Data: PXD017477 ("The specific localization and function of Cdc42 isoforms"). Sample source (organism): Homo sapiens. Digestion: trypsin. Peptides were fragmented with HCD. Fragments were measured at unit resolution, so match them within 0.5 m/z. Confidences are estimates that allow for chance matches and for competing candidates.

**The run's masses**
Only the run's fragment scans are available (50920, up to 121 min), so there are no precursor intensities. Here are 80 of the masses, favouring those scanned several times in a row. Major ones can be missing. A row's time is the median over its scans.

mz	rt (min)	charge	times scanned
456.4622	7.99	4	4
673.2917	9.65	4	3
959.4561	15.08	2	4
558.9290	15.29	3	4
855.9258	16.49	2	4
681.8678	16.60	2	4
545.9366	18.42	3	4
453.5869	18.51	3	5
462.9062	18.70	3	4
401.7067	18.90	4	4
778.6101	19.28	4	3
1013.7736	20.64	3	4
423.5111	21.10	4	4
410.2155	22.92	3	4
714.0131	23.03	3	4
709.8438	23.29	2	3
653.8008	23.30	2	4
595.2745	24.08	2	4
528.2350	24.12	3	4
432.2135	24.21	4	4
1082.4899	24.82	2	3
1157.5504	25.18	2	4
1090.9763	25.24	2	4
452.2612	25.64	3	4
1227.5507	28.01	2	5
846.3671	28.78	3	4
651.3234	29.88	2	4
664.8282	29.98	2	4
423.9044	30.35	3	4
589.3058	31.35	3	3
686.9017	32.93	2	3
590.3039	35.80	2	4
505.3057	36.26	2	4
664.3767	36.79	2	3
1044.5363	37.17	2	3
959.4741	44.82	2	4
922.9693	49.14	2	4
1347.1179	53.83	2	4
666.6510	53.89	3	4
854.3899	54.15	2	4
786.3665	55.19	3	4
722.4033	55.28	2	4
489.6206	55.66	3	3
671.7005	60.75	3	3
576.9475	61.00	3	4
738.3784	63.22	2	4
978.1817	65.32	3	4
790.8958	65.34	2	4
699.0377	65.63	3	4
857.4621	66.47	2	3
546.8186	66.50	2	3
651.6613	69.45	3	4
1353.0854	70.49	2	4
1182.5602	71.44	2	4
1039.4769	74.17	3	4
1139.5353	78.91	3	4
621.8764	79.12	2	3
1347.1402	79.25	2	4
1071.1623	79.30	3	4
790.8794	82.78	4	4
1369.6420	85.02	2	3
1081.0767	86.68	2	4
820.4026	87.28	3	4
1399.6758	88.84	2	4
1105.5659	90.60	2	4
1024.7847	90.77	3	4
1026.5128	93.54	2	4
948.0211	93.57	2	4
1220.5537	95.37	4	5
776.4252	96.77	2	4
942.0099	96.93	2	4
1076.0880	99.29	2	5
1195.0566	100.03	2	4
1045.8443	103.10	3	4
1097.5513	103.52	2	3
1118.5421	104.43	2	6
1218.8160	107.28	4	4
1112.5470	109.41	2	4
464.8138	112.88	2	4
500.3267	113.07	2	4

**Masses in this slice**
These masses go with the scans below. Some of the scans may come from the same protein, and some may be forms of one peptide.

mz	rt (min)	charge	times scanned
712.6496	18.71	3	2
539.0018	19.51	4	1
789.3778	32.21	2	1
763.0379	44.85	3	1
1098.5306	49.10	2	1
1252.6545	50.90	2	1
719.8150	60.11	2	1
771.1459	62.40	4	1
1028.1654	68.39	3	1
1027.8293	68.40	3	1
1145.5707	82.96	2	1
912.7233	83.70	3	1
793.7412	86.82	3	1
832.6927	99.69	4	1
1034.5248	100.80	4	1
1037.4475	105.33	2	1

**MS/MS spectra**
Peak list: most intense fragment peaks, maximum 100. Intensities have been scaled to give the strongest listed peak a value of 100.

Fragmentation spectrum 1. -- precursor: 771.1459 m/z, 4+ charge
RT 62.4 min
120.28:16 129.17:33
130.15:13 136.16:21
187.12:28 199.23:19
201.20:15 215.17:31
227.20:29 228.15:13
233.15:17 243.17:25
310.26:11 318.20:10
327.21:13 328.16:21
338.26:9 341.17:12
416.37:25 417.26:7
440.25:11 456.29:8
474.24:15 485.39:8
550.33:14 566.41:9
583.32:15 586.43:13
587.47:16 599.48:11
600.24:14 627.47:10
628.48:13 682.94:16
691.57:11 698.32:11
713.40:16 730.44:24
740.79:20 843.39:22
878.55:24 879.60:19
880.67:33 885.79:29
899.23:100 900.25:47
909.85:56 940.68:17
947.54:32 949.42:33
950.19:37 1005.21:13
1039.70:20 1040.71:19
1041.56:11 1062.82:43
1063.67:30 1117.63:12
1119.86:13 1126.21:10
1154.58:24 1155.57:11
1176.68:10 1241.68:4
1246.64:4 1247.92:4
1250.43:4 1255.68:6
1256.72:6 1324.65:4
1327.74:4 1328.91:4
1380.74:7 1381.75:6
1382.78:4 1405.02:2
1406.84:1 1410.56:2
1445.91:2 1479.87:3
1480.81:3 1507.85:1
Match: QQPTQFINPETPGYVGFAN[+0.9840]LPNQVHRK
Confidence: 35%
Alternatives: QQPTQFINPETPGYVGFANLPN[+0.9840]QVHRK, probability 25%; QQPTQFINPETPGYVGFANLPNQ[+0.9840]VHRK, probability 20%; QQPTQFINPETPGYVGFANLPNQVHR[+0.9840]K, probability 10%
The site of the modification is ambiguous.
From: Septin-2 (SEPTIN2, Q15019)
Annotation for the first candidate:
ion	m/z
imm F	120.28
y1-H2O	129.17
imm Y	136.16
y3	440.25
b5	583.32
y16(3+)	600.24
y12(2+) or b12(2+)	691.57
b6-NH3	713.40
b6	730.44
y13(2+)	740.79
b7	843.39
y7	878.55
y16(2+)	899.23
y17(2+)	950.19
y19(2+)	1062.82
y21(2+)	1176.68
y22(2+)	1250.43
y11	1324.65

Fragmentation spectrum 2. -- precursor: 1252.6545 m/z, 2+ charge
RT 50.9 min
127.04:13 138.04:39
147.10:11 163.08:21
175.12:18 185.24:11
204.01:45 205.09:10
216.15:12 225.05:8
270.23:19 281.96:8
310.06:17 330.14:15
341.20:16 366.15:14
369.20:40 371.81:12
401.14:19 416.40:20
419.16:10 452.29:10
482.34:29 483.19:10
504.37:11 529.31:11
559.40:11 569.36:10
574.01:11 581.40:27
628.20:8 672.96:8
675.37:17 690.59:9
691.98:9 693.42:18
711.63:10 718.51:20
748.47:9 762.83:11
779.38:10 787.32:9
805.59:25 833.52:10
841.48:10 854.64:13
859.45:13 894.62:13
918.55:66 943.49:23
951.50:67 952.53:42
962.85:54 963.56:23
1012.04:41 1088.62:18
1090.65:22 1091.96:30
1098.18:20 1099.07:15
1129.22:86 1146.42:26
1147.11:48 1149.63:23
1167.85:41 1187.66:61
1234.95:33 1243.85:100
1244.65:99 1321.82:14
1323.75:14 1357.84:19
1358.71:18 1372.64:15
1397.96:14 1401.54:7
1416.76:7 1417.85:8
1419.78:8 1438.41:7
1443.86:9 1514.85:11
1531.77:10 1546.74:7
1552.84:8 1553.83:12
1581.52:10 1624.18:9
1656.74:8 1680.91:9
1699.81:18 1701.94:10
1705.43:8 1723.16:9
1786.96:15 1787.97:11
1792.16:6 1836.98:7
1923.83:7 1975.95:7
Match: LVGVLVHSGQASGGHYYSYIIQR
Confidence: 99%
From: Ubiquitin carboxyl-terminal hydrolase 9X (USP9X, Q93008) (or a close relative)
Annotation:
ion	m/z
y1	175.12
a2	185.24
b3	270.23
a4	341.20
b4	369.20
y3	416.40
b5	482.34
b5 iso1	483.19
y4	529.31
b6	581.40
y5-NH3	675.37
a7	690.59
b7	718.51
y6	779.38
b8-H2O	787.32
b8	805.59
y17(2+)	962.85
y18(2+)	1012.04
y8-NH3	1088.62
b13-H2O	1187.66
prec-H2O(2+)	1243.85
y12	1443.86
y13	1514.85
y15	1699.81
y16	1786.96
y16 iso1	1787.97
y17	1923.83
b19	1975.95

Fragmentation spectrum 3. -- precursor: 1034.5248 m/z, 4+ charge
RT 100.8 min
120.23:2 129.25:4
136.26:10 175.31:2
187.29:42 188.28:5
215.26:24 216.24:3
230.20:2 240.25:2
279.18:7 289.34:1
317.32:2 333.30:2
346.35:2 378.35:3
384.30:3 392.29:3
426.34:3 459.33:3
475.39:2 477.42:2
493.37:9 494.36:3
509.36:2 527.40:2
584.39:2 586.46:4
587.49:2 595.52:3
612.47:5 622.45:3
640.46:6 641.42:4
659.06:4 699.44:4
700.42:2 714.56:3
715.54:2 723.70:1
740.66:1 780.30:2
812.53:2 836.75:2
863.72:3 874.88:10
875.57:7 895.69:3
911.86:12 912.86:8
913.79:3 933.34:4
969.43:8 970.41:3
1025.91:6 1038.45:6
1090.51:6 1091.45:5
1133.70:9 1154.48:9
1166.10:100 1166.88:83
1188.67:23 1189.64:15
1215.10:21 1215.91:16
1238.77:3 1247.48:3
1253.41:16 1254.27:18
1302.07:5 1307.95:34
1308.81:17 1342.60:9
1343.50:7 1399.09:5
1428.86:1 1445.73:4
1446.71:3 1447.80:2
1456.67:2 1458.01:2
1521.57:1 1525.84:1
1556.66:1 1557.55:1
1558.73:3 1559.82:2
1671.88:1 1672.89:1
Match: TLYDFPGNDAEDLPFKKGEILVIIEKPEEQ[+0.9840]WWSAR
Confidence: 65%
Alternatives: TLYDFPGNDAEDLPFKKGEILVIIEKPEEQWWSAR picked at isotope +1, probability 5%
A deamidated peptide is hard to tell from a heavier isotope of the unmodified one.
From: Crk-like protein (CRKL, P46109), if the peptide is right
Annotation for the first candidate:
ion	m/z
imm F	120.23
imm Y	136.26
y1	175.31
a2	187.29
b2	215.26
y3	333.30
b3	378.35
b4-H2O	475.39
b4	493.37
b4 iso1	494.36
y9(2+)	595.52
b5-H2O	622.45
b5	640.46
y29(3+)	1133.70
y30(3+)	1166.10
y31(3+)	1215.10
y32(3+)	1253.41
y33(3+)	1307.95
y22(2+)	1342.60

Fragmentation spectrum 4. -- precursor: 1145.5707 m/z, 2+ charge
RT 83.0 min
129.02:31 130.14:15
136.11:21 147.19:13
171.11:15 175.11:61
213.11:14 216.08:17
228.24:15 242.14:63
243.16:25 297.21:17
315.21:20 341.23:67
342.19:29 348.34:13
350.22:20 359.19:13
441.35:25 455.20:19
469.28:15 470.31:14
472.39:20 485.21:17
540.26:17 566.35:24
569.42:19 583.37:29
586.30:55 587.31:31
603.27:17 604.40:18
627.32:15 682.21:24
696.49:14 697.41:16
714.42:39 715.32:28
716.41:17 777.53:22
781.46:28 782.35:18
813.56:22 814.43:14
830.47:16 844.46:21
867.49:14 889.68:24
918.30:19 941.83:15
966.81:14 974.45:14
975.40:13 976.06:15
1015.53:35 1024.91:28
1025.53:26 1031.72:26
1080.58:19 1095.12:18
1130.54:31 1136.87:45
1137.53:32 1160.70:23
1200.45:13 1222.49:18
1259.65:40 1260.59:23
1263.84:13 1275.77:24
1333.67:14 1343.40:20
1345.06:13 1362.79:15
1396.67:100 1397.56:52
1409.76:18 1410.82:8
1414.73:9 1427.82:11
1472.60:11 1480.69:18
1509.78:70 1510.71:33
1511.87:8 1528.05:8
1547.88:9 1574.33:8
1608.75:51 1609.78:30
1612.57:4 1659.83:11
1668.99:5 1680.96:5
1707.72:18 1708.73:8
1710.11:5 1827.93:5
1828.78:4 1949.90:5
Match: LQVNQVVIHEDFIQSCFDR
Confidence: 90%
From: Ubiquitin carboxyl-terminal hydrolase 9X (USP9X, Q93008)
Annotation:
ion	m/z
y1	175.11
b2	242.14
b3	341.23
b4	455.20
y4	540.26
b5-NH3	566.35
b5	583.37
y5	627.32
b7	781.46
b7 iso1	782.35
y8	1015.53
b9	1031.72
y9	1130.54
prec-H2O(2+)	1136.87
prec-NH3(2+)	1137.53
b10	1160.70
y10	1259.65
y10 iso1	1260.59
b11	1275.77
y11	1396.67
y11 iso1	1397.56
y12	1509.78
y12 iso1	1510.71
y13	1608.75
y13 iso1	1609.78
y14	1707.72
y14 iso1	1708.73
y16	1949.90

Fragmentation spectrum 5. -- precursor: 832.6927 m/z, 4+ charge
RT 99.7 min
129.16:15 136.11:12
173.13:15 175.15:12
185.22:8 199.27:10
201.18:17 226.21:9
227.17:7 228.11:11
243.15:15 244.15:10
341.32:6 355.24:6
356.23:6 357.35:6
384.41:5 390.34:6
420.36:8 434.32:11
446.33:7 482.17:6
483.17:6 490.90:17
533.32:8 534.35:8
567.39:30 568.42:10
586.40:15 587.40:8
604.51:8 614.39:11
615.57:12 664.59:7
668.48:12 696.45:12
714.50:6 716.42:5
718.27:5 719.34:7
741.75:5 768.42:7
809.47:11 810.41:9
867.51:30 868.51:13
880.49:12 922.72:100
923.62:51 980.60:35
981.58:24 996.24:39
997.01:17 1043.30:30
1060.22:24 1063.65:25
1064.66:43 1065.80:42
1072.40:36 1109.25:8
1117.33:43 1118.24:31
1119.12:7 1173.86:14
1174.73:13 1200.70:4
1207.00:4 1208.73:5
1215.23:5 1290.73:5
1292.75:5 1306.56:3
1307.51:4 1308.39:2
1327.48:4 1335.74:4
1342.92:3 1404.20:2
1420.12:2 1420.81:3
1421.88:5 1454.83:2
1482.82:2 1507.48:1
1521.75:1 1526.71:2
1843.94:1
Match: LSQERPGVLLNQFPCENLLTVKDCLASIAR
Confidence: 90%
From: Tubulin--tyrosine ligase-like protein 12 (TTLL12, Q14166)
Annotation:
ion	m/z
a2	173.13
y1	175.15
b2	201.18
y2-H2O	228.11
y3-H2O	341.32
b6(2+)	356.23
b8(2+)	434.32
y4	446.33
b9(2+)	490.90
a5	586.40
b11(2+)	604.51
b5	614.39
b12(2+)	668.48
y7-NH3	716.42
b7	768.42
b8	867.51
b8 iso1	868.51
b9	980.60
b9 iso1	981.58
y28(3+)	1043.30
y29(3+)	1072.40
y20-H2O(2+)	1109.25
b12	1335.74
b13	1482.82

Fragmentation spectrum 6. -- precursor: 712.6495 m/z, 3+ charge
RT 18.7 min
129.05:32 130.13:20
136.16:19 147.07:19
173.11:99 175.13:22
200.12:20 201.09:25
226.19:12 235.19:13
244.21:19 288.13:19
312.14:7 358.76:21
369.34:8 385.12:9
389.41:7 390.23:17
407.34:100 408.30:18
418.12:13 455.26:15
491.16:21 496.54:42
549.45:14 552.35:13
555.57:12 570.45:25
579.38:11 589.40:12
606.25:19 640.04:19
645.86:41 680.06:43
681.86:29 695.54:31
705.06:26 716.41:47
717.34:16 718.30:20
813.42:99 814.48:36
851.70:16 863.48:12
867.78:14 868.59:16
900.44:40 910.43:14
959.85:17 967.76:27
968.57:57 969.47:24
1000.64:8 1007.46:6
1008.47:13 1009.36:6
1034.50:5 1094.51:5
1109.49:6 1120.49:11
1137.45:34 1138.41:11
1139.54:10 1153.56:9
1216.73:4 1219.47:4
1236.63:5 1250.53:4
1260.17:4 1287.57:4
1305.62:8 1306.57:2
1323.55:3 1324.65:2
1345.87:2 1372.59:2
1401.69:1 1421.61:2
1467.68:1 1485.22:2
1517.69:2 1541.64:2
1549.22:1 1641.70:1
Match: AQENYEGSEEVSPPQTKDQ
Confidence: 99%
From: Ubiquitin carboxyl-terminal hydrolase 9X (USP9X, Q93008)
Annotation:
ion	m/z
y1-H2O	129.05
imm Y	136.16
y1	147.07
b2	200.12
b3-NH3	312.14
y6(2+)	358.76
y3	390.23
y7(2+)	407.34
y4	491.16
b5	606.25
y6	716.41
b6-NH3	718.30
y7	813.42
y7 iso1	814.48
y8	900.44
b9	1008.47
b9 iso1	1009.36
a10	1109.49
b10	1137.45
b10 iso1	1138.41
b11-NH3	1219.47
b11	1236.63
b12-H2O	1305.62
b12-H2O iso1	1306.57
b12	1323.55
b12 iso1	1324.65
y13	1401.69
b14	1517.69

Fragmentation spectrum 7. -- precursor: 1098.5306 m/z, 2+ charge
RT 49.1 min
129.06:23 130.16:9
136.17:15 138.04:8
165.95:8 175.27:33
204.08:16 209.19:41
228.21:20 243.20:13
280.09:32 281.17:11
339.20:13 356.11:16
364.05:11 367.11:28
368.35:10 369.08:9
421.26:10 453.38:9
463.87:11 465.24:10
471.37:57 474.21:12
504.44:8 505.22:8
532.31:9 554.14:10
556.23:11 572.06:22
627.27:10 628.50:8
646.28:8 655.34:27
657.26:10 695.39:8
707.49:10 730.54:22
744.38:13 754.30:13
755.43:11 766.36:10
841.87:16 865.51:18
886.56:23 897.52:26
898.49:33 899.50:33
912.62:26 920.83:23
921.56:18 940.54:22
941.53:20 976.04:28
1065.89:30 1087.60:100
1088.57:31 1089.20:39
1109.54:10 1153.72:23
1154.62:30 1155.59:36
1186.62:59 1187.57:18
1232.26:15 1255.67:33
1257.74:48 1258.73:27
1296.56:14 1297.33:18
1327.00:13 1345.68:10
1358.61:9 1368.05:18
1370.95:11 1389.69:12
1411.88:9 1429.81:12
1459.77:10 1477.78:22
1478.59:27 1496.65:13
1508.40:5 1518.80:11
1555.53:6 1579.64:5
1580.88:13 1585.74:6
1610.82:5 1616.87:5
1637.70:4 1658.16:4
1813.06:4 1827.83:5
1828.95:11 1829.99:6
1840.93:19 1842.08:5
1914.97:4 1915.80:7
Match: LNQPYCGYAVGGSGVSATPAQR
Confidence: 90%
From: NLR family member X1 (NLRX1, Q86UT6)
Annotation:
ion	m/z
imm Y	136.17
y1	175.27
b2	228.21
b3-NH3	339.20
b4	453.38
y4	471.37
y7	730.54
y9	886.56
b8-H2O	921.56
y12	1087.60
y12 iso1	1088.57
prec-H2O(2+)	1089.20
b10	1109.54
y13	1186.62
y13 iso1	1187.57
y14	1257.74
y14 iso1	1258.73
y16-H2O	1459.77
y16	1477.78
y17	1580.88
y19	1840.93
y19 iso1	1842.08

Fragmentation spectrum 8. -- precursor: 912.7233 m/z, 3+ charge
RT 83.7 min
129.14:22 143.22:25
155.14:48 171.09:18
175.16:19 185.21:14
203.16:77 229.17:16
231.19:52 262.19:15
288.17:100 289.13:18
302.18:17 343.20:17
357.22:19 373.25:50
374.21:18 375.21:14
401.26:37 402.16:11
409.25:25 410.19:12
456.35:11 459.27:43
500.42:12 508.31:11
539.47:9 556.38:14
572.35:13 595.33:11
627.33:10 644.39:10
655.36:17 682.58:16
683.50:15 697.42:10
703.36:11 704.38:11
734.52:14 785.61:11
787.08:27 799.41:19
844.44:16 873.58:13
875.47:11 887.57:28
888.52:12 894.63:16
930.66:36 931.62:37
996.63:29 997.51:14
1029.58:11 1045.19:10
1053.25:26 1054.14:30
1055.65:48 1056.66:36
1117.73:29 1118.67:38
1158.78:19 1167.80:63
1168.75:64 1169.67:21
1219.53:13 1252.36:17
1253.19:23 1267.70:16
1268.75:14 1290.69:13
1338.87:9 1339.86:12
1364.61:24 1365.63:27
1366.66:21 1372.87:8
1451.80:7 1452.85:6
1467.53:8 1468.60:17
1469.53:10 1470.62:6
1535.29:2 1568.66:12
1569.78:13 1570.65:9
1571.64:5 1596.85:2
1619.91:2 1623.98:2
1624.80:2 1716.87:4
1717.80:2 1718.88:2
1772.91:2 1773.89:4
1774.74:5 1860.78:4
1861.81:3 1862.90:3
Match: VMGIVEN[+0.9840]MSGFTCPHCTECTSVFSR
Confidence: 80%
From: Cytosolic Fe-S cluster assembly factor NUBP2 (NUBP2, Q9Y5Y2), if the peptide is right
Annotation:
ion	m/z
y1	175.16
a2	203.16
b2	231.19
y2	262.19
b3	288.17
b4	401.26
b4 iso1	402.16
y3	409.25
b5	500.42
y4	508.31
y5	595.33
b14(2+)	734.52
y7	799.41
b8	875.47
y17(2+)	931.62
y9	1029.58
y19(2+)	1054.14
y20(2+)	1118.67
y21(2+)	1168.75
b12	1267.70
b12 iso1	1268.75
y13-H2O	1451.80
y13-H2O iso1	1452.85
b14	1467.53
y16	1774.74

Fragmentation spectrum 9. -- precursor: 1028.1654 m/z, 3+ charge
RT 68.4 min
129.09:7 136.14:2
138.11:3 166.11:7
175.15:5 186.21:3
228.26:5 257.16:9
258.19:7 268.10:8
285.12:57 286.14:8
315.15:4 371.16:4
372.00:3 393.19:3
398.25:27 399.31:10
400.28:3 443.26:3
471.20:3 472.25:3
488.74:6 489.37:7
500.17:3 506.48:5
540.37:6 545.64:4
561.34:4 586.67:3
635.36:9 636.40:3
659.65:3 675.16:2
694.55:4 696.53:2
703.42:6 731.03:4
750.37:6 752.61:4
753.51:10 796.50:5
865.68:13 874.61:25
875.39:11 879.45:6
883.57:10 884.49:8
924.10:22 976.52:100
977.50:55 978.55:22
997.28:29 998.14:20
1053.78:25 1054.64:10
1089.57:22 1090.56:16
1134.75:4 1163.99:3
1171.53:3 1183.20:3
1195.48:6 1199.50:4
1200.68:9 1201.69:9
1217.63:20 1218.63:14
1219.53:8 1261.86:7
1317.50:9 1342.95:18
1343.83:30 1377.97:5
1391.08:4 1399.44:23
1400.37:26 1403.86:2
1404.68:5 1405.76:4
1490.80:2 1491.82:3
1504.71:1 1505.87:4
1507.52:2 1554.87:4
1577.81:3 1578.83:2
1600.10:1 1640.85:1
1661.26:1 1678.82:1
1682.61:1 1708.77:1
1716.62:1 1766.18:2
Match: FHIYNGTRPCESVSSSVQLPEDELFAR picked at isotope +1
Confidence: 90%
From: Ubiquitin carboxyl-terminal hydrolase 9X (USP9X, Q93008)
Annotation:
ion	m/z
imm Y	136.14
y1	175.15
y2-H2O	228.26
a2	257.16
b2-NH3	268.10
b2	285.12
y3	393.19
b3	398.25
y8(2+)	488.74
b4	561.34
y5	635.36
y5 iso1	636.40
b12(2+)	703.42
y6	750.37
b14(2+)	796.50
b16-H2O(2+)	874.61
y7	879.45
b16(2+)	883.57
b17-H2O(2+)	924.10
y8	976.52
y8 iso1	977.50
b18(2+)	997.28
b19(2+)	1053.78
y9	1089.57
y9 iso1	1090.56
b10-H2O	1171.53
y10-NH3	1200.68
y10	1217.63
y10 iso1	1218.63
y24(2+)	1342.95
y25(2+)	1399.44
y12	1403.86
y13	1490.80
y13 iso1	1491.82
b13	1504.71
y14	1577.81
y14 iso1	1578.83
b15	1678.82

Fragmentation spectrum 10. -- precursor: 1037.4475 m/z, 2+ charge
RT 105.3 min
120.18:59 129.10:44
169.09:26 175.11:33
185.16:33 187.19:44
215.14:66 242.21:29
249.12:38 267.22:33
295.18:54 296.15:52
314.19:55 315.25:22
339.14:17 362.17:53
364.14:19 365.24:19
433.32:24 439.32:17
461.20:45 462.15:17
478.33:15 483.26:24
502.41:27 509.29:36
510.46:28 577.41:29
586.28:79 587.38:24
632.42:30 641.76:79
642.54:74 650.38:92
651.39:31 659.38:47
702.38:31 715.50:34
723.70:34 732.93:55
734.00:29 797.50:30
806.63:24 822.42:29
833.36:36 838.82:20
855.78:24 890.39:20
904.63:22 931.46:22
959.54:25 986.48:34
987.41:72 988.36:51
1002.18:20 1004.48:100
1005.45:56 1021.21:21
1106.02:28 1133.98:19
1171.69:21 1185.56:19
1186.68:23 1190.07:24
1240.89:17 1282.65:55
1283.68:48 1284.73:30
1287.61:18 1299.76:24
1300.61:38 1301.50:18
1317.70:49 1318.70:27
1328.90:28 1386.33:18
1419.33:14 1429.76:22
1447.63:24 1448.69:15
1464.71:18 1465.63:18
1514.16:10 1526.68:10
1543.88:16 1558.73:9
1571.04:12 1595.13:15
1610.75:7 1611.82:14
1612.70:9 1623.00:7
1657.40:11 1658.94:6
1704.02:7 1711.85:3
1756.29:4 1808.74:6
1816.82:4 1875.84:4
Match: QSFHMAMGNPSEFFVDVM
Confidence: 99%
From: Segment polarity protein dishevelled homolog DVL-2 (DVL2, O14641)
Annotation:
ion	m/z
imm F	120.18
y2	249.12
y3	364.14
b4-NH3	483.26
b12(2+)	659.38
b6	702.38
b13(2+)	732.93
b14(2+)	806.63
b7	833.36
b8	890.39
b9-H2O	986.48
b9	1004.48
b9 iso1	1005.45
b12	1317.70
b12 iso1	1318.70
b13-NH3	1447.63
b13-NH3 iso1	1448.69
b13	1464.71
b13 iso1	1465.63
b14	1611.82
b14 iso1	1612.70
y15	1711.85
b16-NH3	1808.74

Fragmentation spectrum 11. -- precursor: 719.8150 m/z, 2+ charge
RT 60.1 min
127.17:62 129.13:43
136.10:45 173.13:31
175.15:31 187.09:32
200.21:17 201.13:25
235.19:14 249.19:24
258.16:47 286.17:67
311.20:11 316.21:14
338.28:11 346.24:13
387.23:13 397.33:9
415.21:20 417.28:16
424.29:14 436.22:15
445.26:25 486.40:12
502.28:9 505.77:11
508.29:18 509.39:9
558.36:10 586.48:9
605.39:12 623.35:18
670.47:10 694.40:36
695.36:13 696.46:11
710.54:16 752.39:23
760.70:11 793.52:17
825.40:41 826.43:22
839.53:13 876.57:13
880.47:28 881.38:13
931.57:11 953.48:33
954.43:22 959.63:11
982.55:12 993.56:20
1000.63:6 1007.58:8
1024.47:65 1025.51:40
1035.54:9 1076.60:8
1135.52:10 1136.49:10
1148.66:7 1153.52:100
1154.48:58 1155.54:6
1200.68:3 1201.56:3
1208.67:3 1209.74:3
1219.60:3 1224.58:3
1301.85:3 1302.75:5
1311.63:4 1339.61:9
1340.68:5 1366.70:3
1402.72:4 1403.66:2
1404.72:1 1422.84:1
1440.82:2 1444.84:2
Match: VWEAQMWTCER
Confidence: 90%
From: Aladin (AAAS, Q9NRG9)
Annotation:
ion	m/z
y1	175.15
a2	258.16
b2	286.17
a3	387.23
b3-H2O	397.33
b3	415.21
b4	486.40
y4	508.29
y10(2+)	670.47
y5	694.40
y5 iso1	695.36
y6	825.40
y6 iso1	826.43
b7	931.57
y7	953.48
y7 iso1	954.43
y8-NH3	1007.58
y8	1024.47
y8 iso1	1025.51
b9	1135.52
y9	1153.52
y9 iso1	1154.48
y10	1339.61
y10 iso1	1340.68

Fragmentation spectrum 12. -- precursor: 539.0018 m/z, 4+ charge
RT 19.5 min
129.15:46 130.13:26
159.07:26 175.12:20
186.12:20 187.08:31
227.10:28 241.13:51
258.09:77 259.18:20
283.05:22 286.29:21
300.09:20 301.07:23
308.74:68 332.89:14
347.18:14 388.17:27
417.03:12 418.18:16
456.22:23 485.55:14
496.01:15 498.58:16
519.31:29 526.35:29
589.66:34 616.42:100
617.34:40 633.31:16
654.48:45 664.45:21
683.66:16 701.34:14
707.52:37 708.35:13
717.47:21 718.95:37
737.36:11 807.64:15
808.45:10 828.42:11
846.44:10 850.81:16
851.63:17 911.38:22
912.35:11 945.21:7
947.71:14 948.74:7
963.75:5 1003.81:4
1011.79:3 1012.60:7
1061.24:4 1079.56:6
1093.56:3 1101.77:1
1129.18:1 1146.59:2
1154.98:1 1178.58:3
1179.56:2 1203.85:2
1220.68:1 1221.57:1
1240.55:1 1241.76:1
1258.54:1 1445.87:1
Match: EQDRAHACPAVEETPMNVR
Confidence: 90%
From: Melatonin-related receptor (GPR50, Q13585)
Annotation:
ion	m/z
y1	175.12
b3(2+)	187.08
b2-NH3	241.13
b2	258.09
b5(2+)	301.07
y5(2+)	308.74
y3	388.17
b8(2+)	456.22
b9-H2O(2+)	496.01
y4	519.31
b11(2+) or b16(3+)	589.66
y5	616.42
y5 iso1	617.34
b12(2+)	654.48
y12-H2O(2+)	664.45
y6	717.47
b13(2+)	718.95
b6	737.36
y7-H2O	828.42
y7	846.44
b8	911.38
b8 iso1	912.35
y18(2+)	1012.60
b10	1079.56
b11	1178.58
b11 iso1	1179.56

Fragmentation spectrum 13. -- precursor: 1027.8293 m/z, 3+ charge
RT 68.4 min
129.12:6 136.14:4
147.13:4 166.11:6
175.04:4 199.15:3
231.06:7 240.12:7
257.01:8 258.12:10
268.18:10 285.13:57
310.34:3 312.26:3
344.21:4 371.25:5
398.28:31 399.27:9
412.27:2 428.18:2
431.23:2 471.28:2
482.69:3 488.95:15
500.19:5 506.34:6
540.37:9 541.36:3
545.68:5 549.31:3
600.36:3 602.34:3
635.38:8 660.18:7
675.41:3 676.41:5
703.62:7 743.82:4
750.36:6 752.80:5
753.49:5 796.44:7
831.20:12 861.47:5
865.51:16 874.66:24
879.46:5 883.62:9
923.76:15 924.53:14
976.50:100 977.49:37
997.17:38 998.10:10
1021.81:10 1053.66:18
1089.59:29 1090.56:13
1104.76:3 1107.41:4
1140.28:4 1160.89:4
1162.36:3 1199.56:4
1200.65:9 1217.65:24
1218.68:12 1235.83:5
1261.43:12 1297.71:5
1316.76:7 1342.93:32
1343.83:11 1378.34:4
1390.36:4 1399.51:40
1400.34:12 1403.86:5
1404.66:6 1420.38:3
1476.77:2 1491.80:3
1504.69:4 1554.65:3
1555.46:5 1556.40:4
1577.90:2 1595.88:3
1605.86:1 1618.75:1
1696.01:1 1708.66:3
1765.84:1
Match: FHIYNGTRPCESVSSSVQLPEDELFAR
Confidence: 90%
From: Ubiquitin carboxyl-terminal hydrolase 9X (USP9X, Q93008)
Annotation:
ion	m/z
imm Y	136.14
y1	175.04
b2-NH3	268.18
b2	285.13
b3	398.28
b3 iso1	399.27
y8(2+)	488.95
y4	506.34
y5	635.38
b5	675.41
y6	750.36
b13(2+)	752.80
b14(2+)	796.44
b15-H2O(2+)	831.20
y7-H2O	861.47
b16-H2O(2+)	874.66
y7	879.46
b16(2+)	883.62
y8	976.50
y8 iso1	977.49
b18(2+)	997.17
prec-H2O(3+)	1021.81
b19(2+)	1053.66
y9	1089.59
y9 iso1	1090.56
y10-H2O	1199.56
y10-NH3	1200.65
y10	1217.65
y10 iso1	1218.68
y23(2+)	1261.43
y11	1316.76
y24(2+)	1342.93
y25(2+)	1399.51
y12	1403.86
b13	1504.69
y14	1577.90
b16	1765.84

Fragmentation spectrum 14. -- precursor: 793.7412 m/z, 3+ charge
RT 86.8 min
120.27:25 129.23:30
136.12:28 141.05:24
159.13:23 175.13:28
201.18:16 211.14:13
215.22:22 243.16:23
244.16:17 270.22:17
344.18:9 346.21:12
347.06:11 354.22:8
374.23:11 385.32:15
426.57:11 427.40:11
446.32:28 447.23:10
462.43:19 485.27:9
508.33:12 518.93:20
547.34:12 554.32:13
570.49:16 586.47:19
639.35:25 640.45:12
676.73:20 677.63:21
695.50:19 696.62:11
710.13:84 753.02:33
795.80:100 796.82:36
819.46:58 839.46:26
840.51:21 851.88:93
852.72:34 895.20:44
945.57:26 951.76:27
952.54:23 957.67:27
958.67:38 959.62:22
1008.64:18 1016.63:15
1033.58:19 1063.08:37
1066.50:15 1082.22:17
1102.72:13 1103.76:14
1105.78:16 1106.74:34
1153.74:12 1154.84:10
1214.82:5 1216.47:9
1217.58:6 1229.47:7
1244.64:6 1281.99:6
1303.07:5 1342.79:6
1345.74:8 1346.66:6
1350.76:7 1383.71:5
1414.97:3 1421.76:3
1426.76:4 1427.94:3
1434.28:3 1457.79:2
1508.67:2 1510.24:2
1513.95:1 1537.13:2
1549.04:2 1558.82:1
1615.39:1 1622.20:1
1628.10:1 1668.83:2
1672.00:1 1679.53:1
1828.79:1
Match: SRTPPEAIALCSSLLEYTPSSR picked at isotope +1
Confidence: 90%
From: Glycogen synthase kinase-3 alpha (GSK3A, P49840)
Annotation:
ion	m/z
imm Y	136.12
y1	175.13
b5(2+)	270.22
y4	446.32
y4 iso1	447.23
b9(2+)	462.43
b10(2+)	518.93
y5	547.34
b11(2+)	570.49
y7	839.46
y8	952.54
a10 or y19-H2O(2+)	1008.64
b21(2+)	1102.72
y12	1342.79
b14	1426.76
b14 iso1	1427.94
b16	1668.83

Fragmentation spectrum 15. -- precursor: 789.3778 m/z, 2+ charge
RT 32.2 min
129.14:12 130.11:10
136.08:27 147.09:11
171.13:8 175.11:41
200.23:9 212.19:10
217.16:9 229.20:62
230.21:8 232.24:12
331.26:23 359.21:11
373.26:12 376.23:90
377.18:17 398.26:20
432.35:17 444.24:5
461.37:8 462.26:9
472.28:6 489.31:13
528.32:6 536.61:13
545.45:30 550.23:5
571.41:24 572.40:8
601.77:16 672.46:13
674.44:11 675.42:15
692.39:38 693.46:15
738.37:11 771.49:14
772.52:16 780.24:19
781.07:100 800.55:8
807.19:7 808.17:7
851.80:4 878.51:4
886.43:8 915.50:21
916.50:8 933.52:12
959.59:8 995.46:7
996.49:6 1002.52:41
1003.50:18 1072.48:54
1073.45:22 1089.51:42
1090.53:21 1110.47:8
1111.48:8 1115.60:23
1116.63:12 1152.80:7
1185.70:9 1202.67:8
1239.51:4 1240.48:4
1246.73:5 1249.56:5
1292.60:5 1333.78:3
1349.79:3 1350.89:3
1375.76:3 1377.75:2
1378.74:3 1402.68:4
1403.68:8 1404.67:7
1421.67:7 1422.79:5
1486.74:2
Match: NNFLPNADMETRR
Confidence: 99%
From: Ubiquitin carboxyl-terminal hydrolase 9X (USP9X, Q93008)
Annotation:
ion	m/z
y1	175.11
b2-NH3	212.19
b2	229.20
y2	331.26
b3-NH3	359.21
b3	376.23
b3 iso1	377.18
y3	432.35
a4	461.37
b4-NH3	472.28
b4	489.31
y9(2+)	545.45
y10(2+)	601.77
y5-H2O	674.44
y11(2+) or y5-NH3	675.42
y5	692.39
y5 iso1	693.46
b7	771.49
prec-H2O(2+)	780.24
y7	878.51
b8	886.43
y9-NH3	1072.48
y9-NH3 iso1	1073.45
y9	1089.51
y9 iso1	1090.53
y10-NH3	1185.70
y10	1202.67
y11	1349.79
y11 iso1	1350.89
a12	1375.76
b12	1403.68
b12 iso1	1404.67

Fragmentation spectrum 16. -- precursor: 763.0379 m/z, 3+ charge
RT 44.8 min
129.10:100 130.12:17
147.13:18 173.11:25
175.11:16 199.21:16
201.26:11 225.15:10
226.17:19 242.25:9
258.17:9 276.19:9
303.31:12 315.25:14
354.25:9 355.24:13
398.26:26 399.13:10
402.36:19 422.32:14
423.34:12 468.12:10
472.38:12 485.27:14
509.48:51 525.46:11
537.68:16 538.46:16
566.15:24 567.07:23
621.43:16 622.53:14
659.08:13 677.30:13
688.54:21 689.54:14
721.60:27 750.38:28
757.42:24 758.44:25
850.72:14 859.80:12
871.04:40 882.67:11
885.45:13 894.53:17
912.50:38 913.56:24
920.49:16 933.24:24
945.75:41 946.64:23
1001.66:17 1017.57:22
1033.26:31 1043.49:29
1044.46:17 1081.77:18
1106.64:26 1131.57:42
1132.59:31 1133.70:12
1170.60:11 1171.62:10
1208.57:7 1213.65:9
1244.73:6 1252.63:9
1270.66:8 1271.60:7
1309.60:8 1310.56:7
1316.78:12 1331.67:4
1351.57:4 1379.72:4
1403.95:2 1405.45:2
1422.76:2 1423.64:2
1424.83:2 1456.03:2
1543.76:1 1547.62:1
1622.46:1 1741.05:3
Match: TAIHTAAMDMLGGPGIESQCRK
Confidence: 90%
From: Hydroxysteroid dehydrogenase-like protein 2 (HSDL2, Q6YN16)
Annotation:
ion	m/z
y1-H2O	129.10
y1	147.13
b2	173.11
a3	258.17
y2	303.31
y9(2+)	509.48
y5	621.43
y13(2+)	688.54
y6	750.38
prec-H2O(3+)	757.42
y17(2+)	882.67
b9-H2O	894.53
b9	912.50
b9 iso1	913.56
y8	920.49
y18(2+)	933.24
y19(2+)	1001.66
y9	1017.57
b10	1043.49
b10 iso1	1044.46
y11	1131.57
y11 iso1	1132.59
b12	1213.65
y12	1244.73
b13-H2O	1252.63
b13	1270.66
b13 iso1	1271.60

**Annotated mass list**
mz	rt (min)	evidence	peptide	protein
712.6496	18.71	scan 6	AQENYEGSEEVSPPQTKDQ	USP9X
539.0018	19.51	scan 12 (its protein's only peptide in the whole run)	EQDRAHACPAVEETPMNVR	GPR50 (rests on one peptide)
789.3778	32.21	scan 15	NNFLPNADMETRR	USP9X
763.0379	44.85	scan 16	TAIHTAAMDMLGGPGIESQCRK	HSDL2
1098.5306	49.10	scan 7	LNQPYCGYAVGGSGVSATPAQR	NLRX1
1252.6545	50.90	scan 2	LVGVLVHSGQASGGHYYSYIIQR	USP9X (or a close relative)
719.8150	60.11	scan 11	VWEAQMWTCER	AAAS
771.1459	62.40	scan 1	QQPTQFINPETPGYVGFAN[+0.9840]LPNQVHRK (site uncertain)	SEPTIN2
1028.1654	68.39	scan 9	FHIYNGTRPCESVSSSVQLPEDELFAR picked at isotope +1	USP9X
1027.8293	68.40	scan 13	FHIYNGTRPCESVSSSVQLPEDELFAR	USP9X
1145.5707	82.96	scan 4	LQVNQVVIHEDFIQSCFDR	USP9X
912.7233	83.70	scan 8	VMGIVEN[+0.9840]MSGFTCPHCTECTSVFSR (uncertain)	NUBP2, if the peptide is right
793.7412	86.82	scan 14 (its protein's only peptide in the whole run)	SRTPPEAIALCSSLLEYTPSSR picked at isotope +1	GSK3A (rests on one peptide)
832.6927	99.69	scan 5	LSQERPGVLLNQFPCENLLTVKDCLASIAR	TTLL12
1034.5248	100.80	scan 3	TLYDFPGNDAEDLPFKKGEILVIIEKPEEQ[+0.9840]WWSAR (uncertain)	CRKL, if the peptide is right
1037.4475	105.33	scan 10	QSFHMAMGNPSEFFVDVM	DVL2

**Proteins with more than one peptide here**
- Scans 2, 4, 6, 9, 13 and 15: 5 peptides of Ubiquitin carboxyl-terminal hydrolase 9X (USP9X, Q93008). These scans cover residues 184-210, 804-822, 1133-1145, 1865-1887 and 2536-2554 of its 2554 residues. 1 of the peptides could also come from a close relative.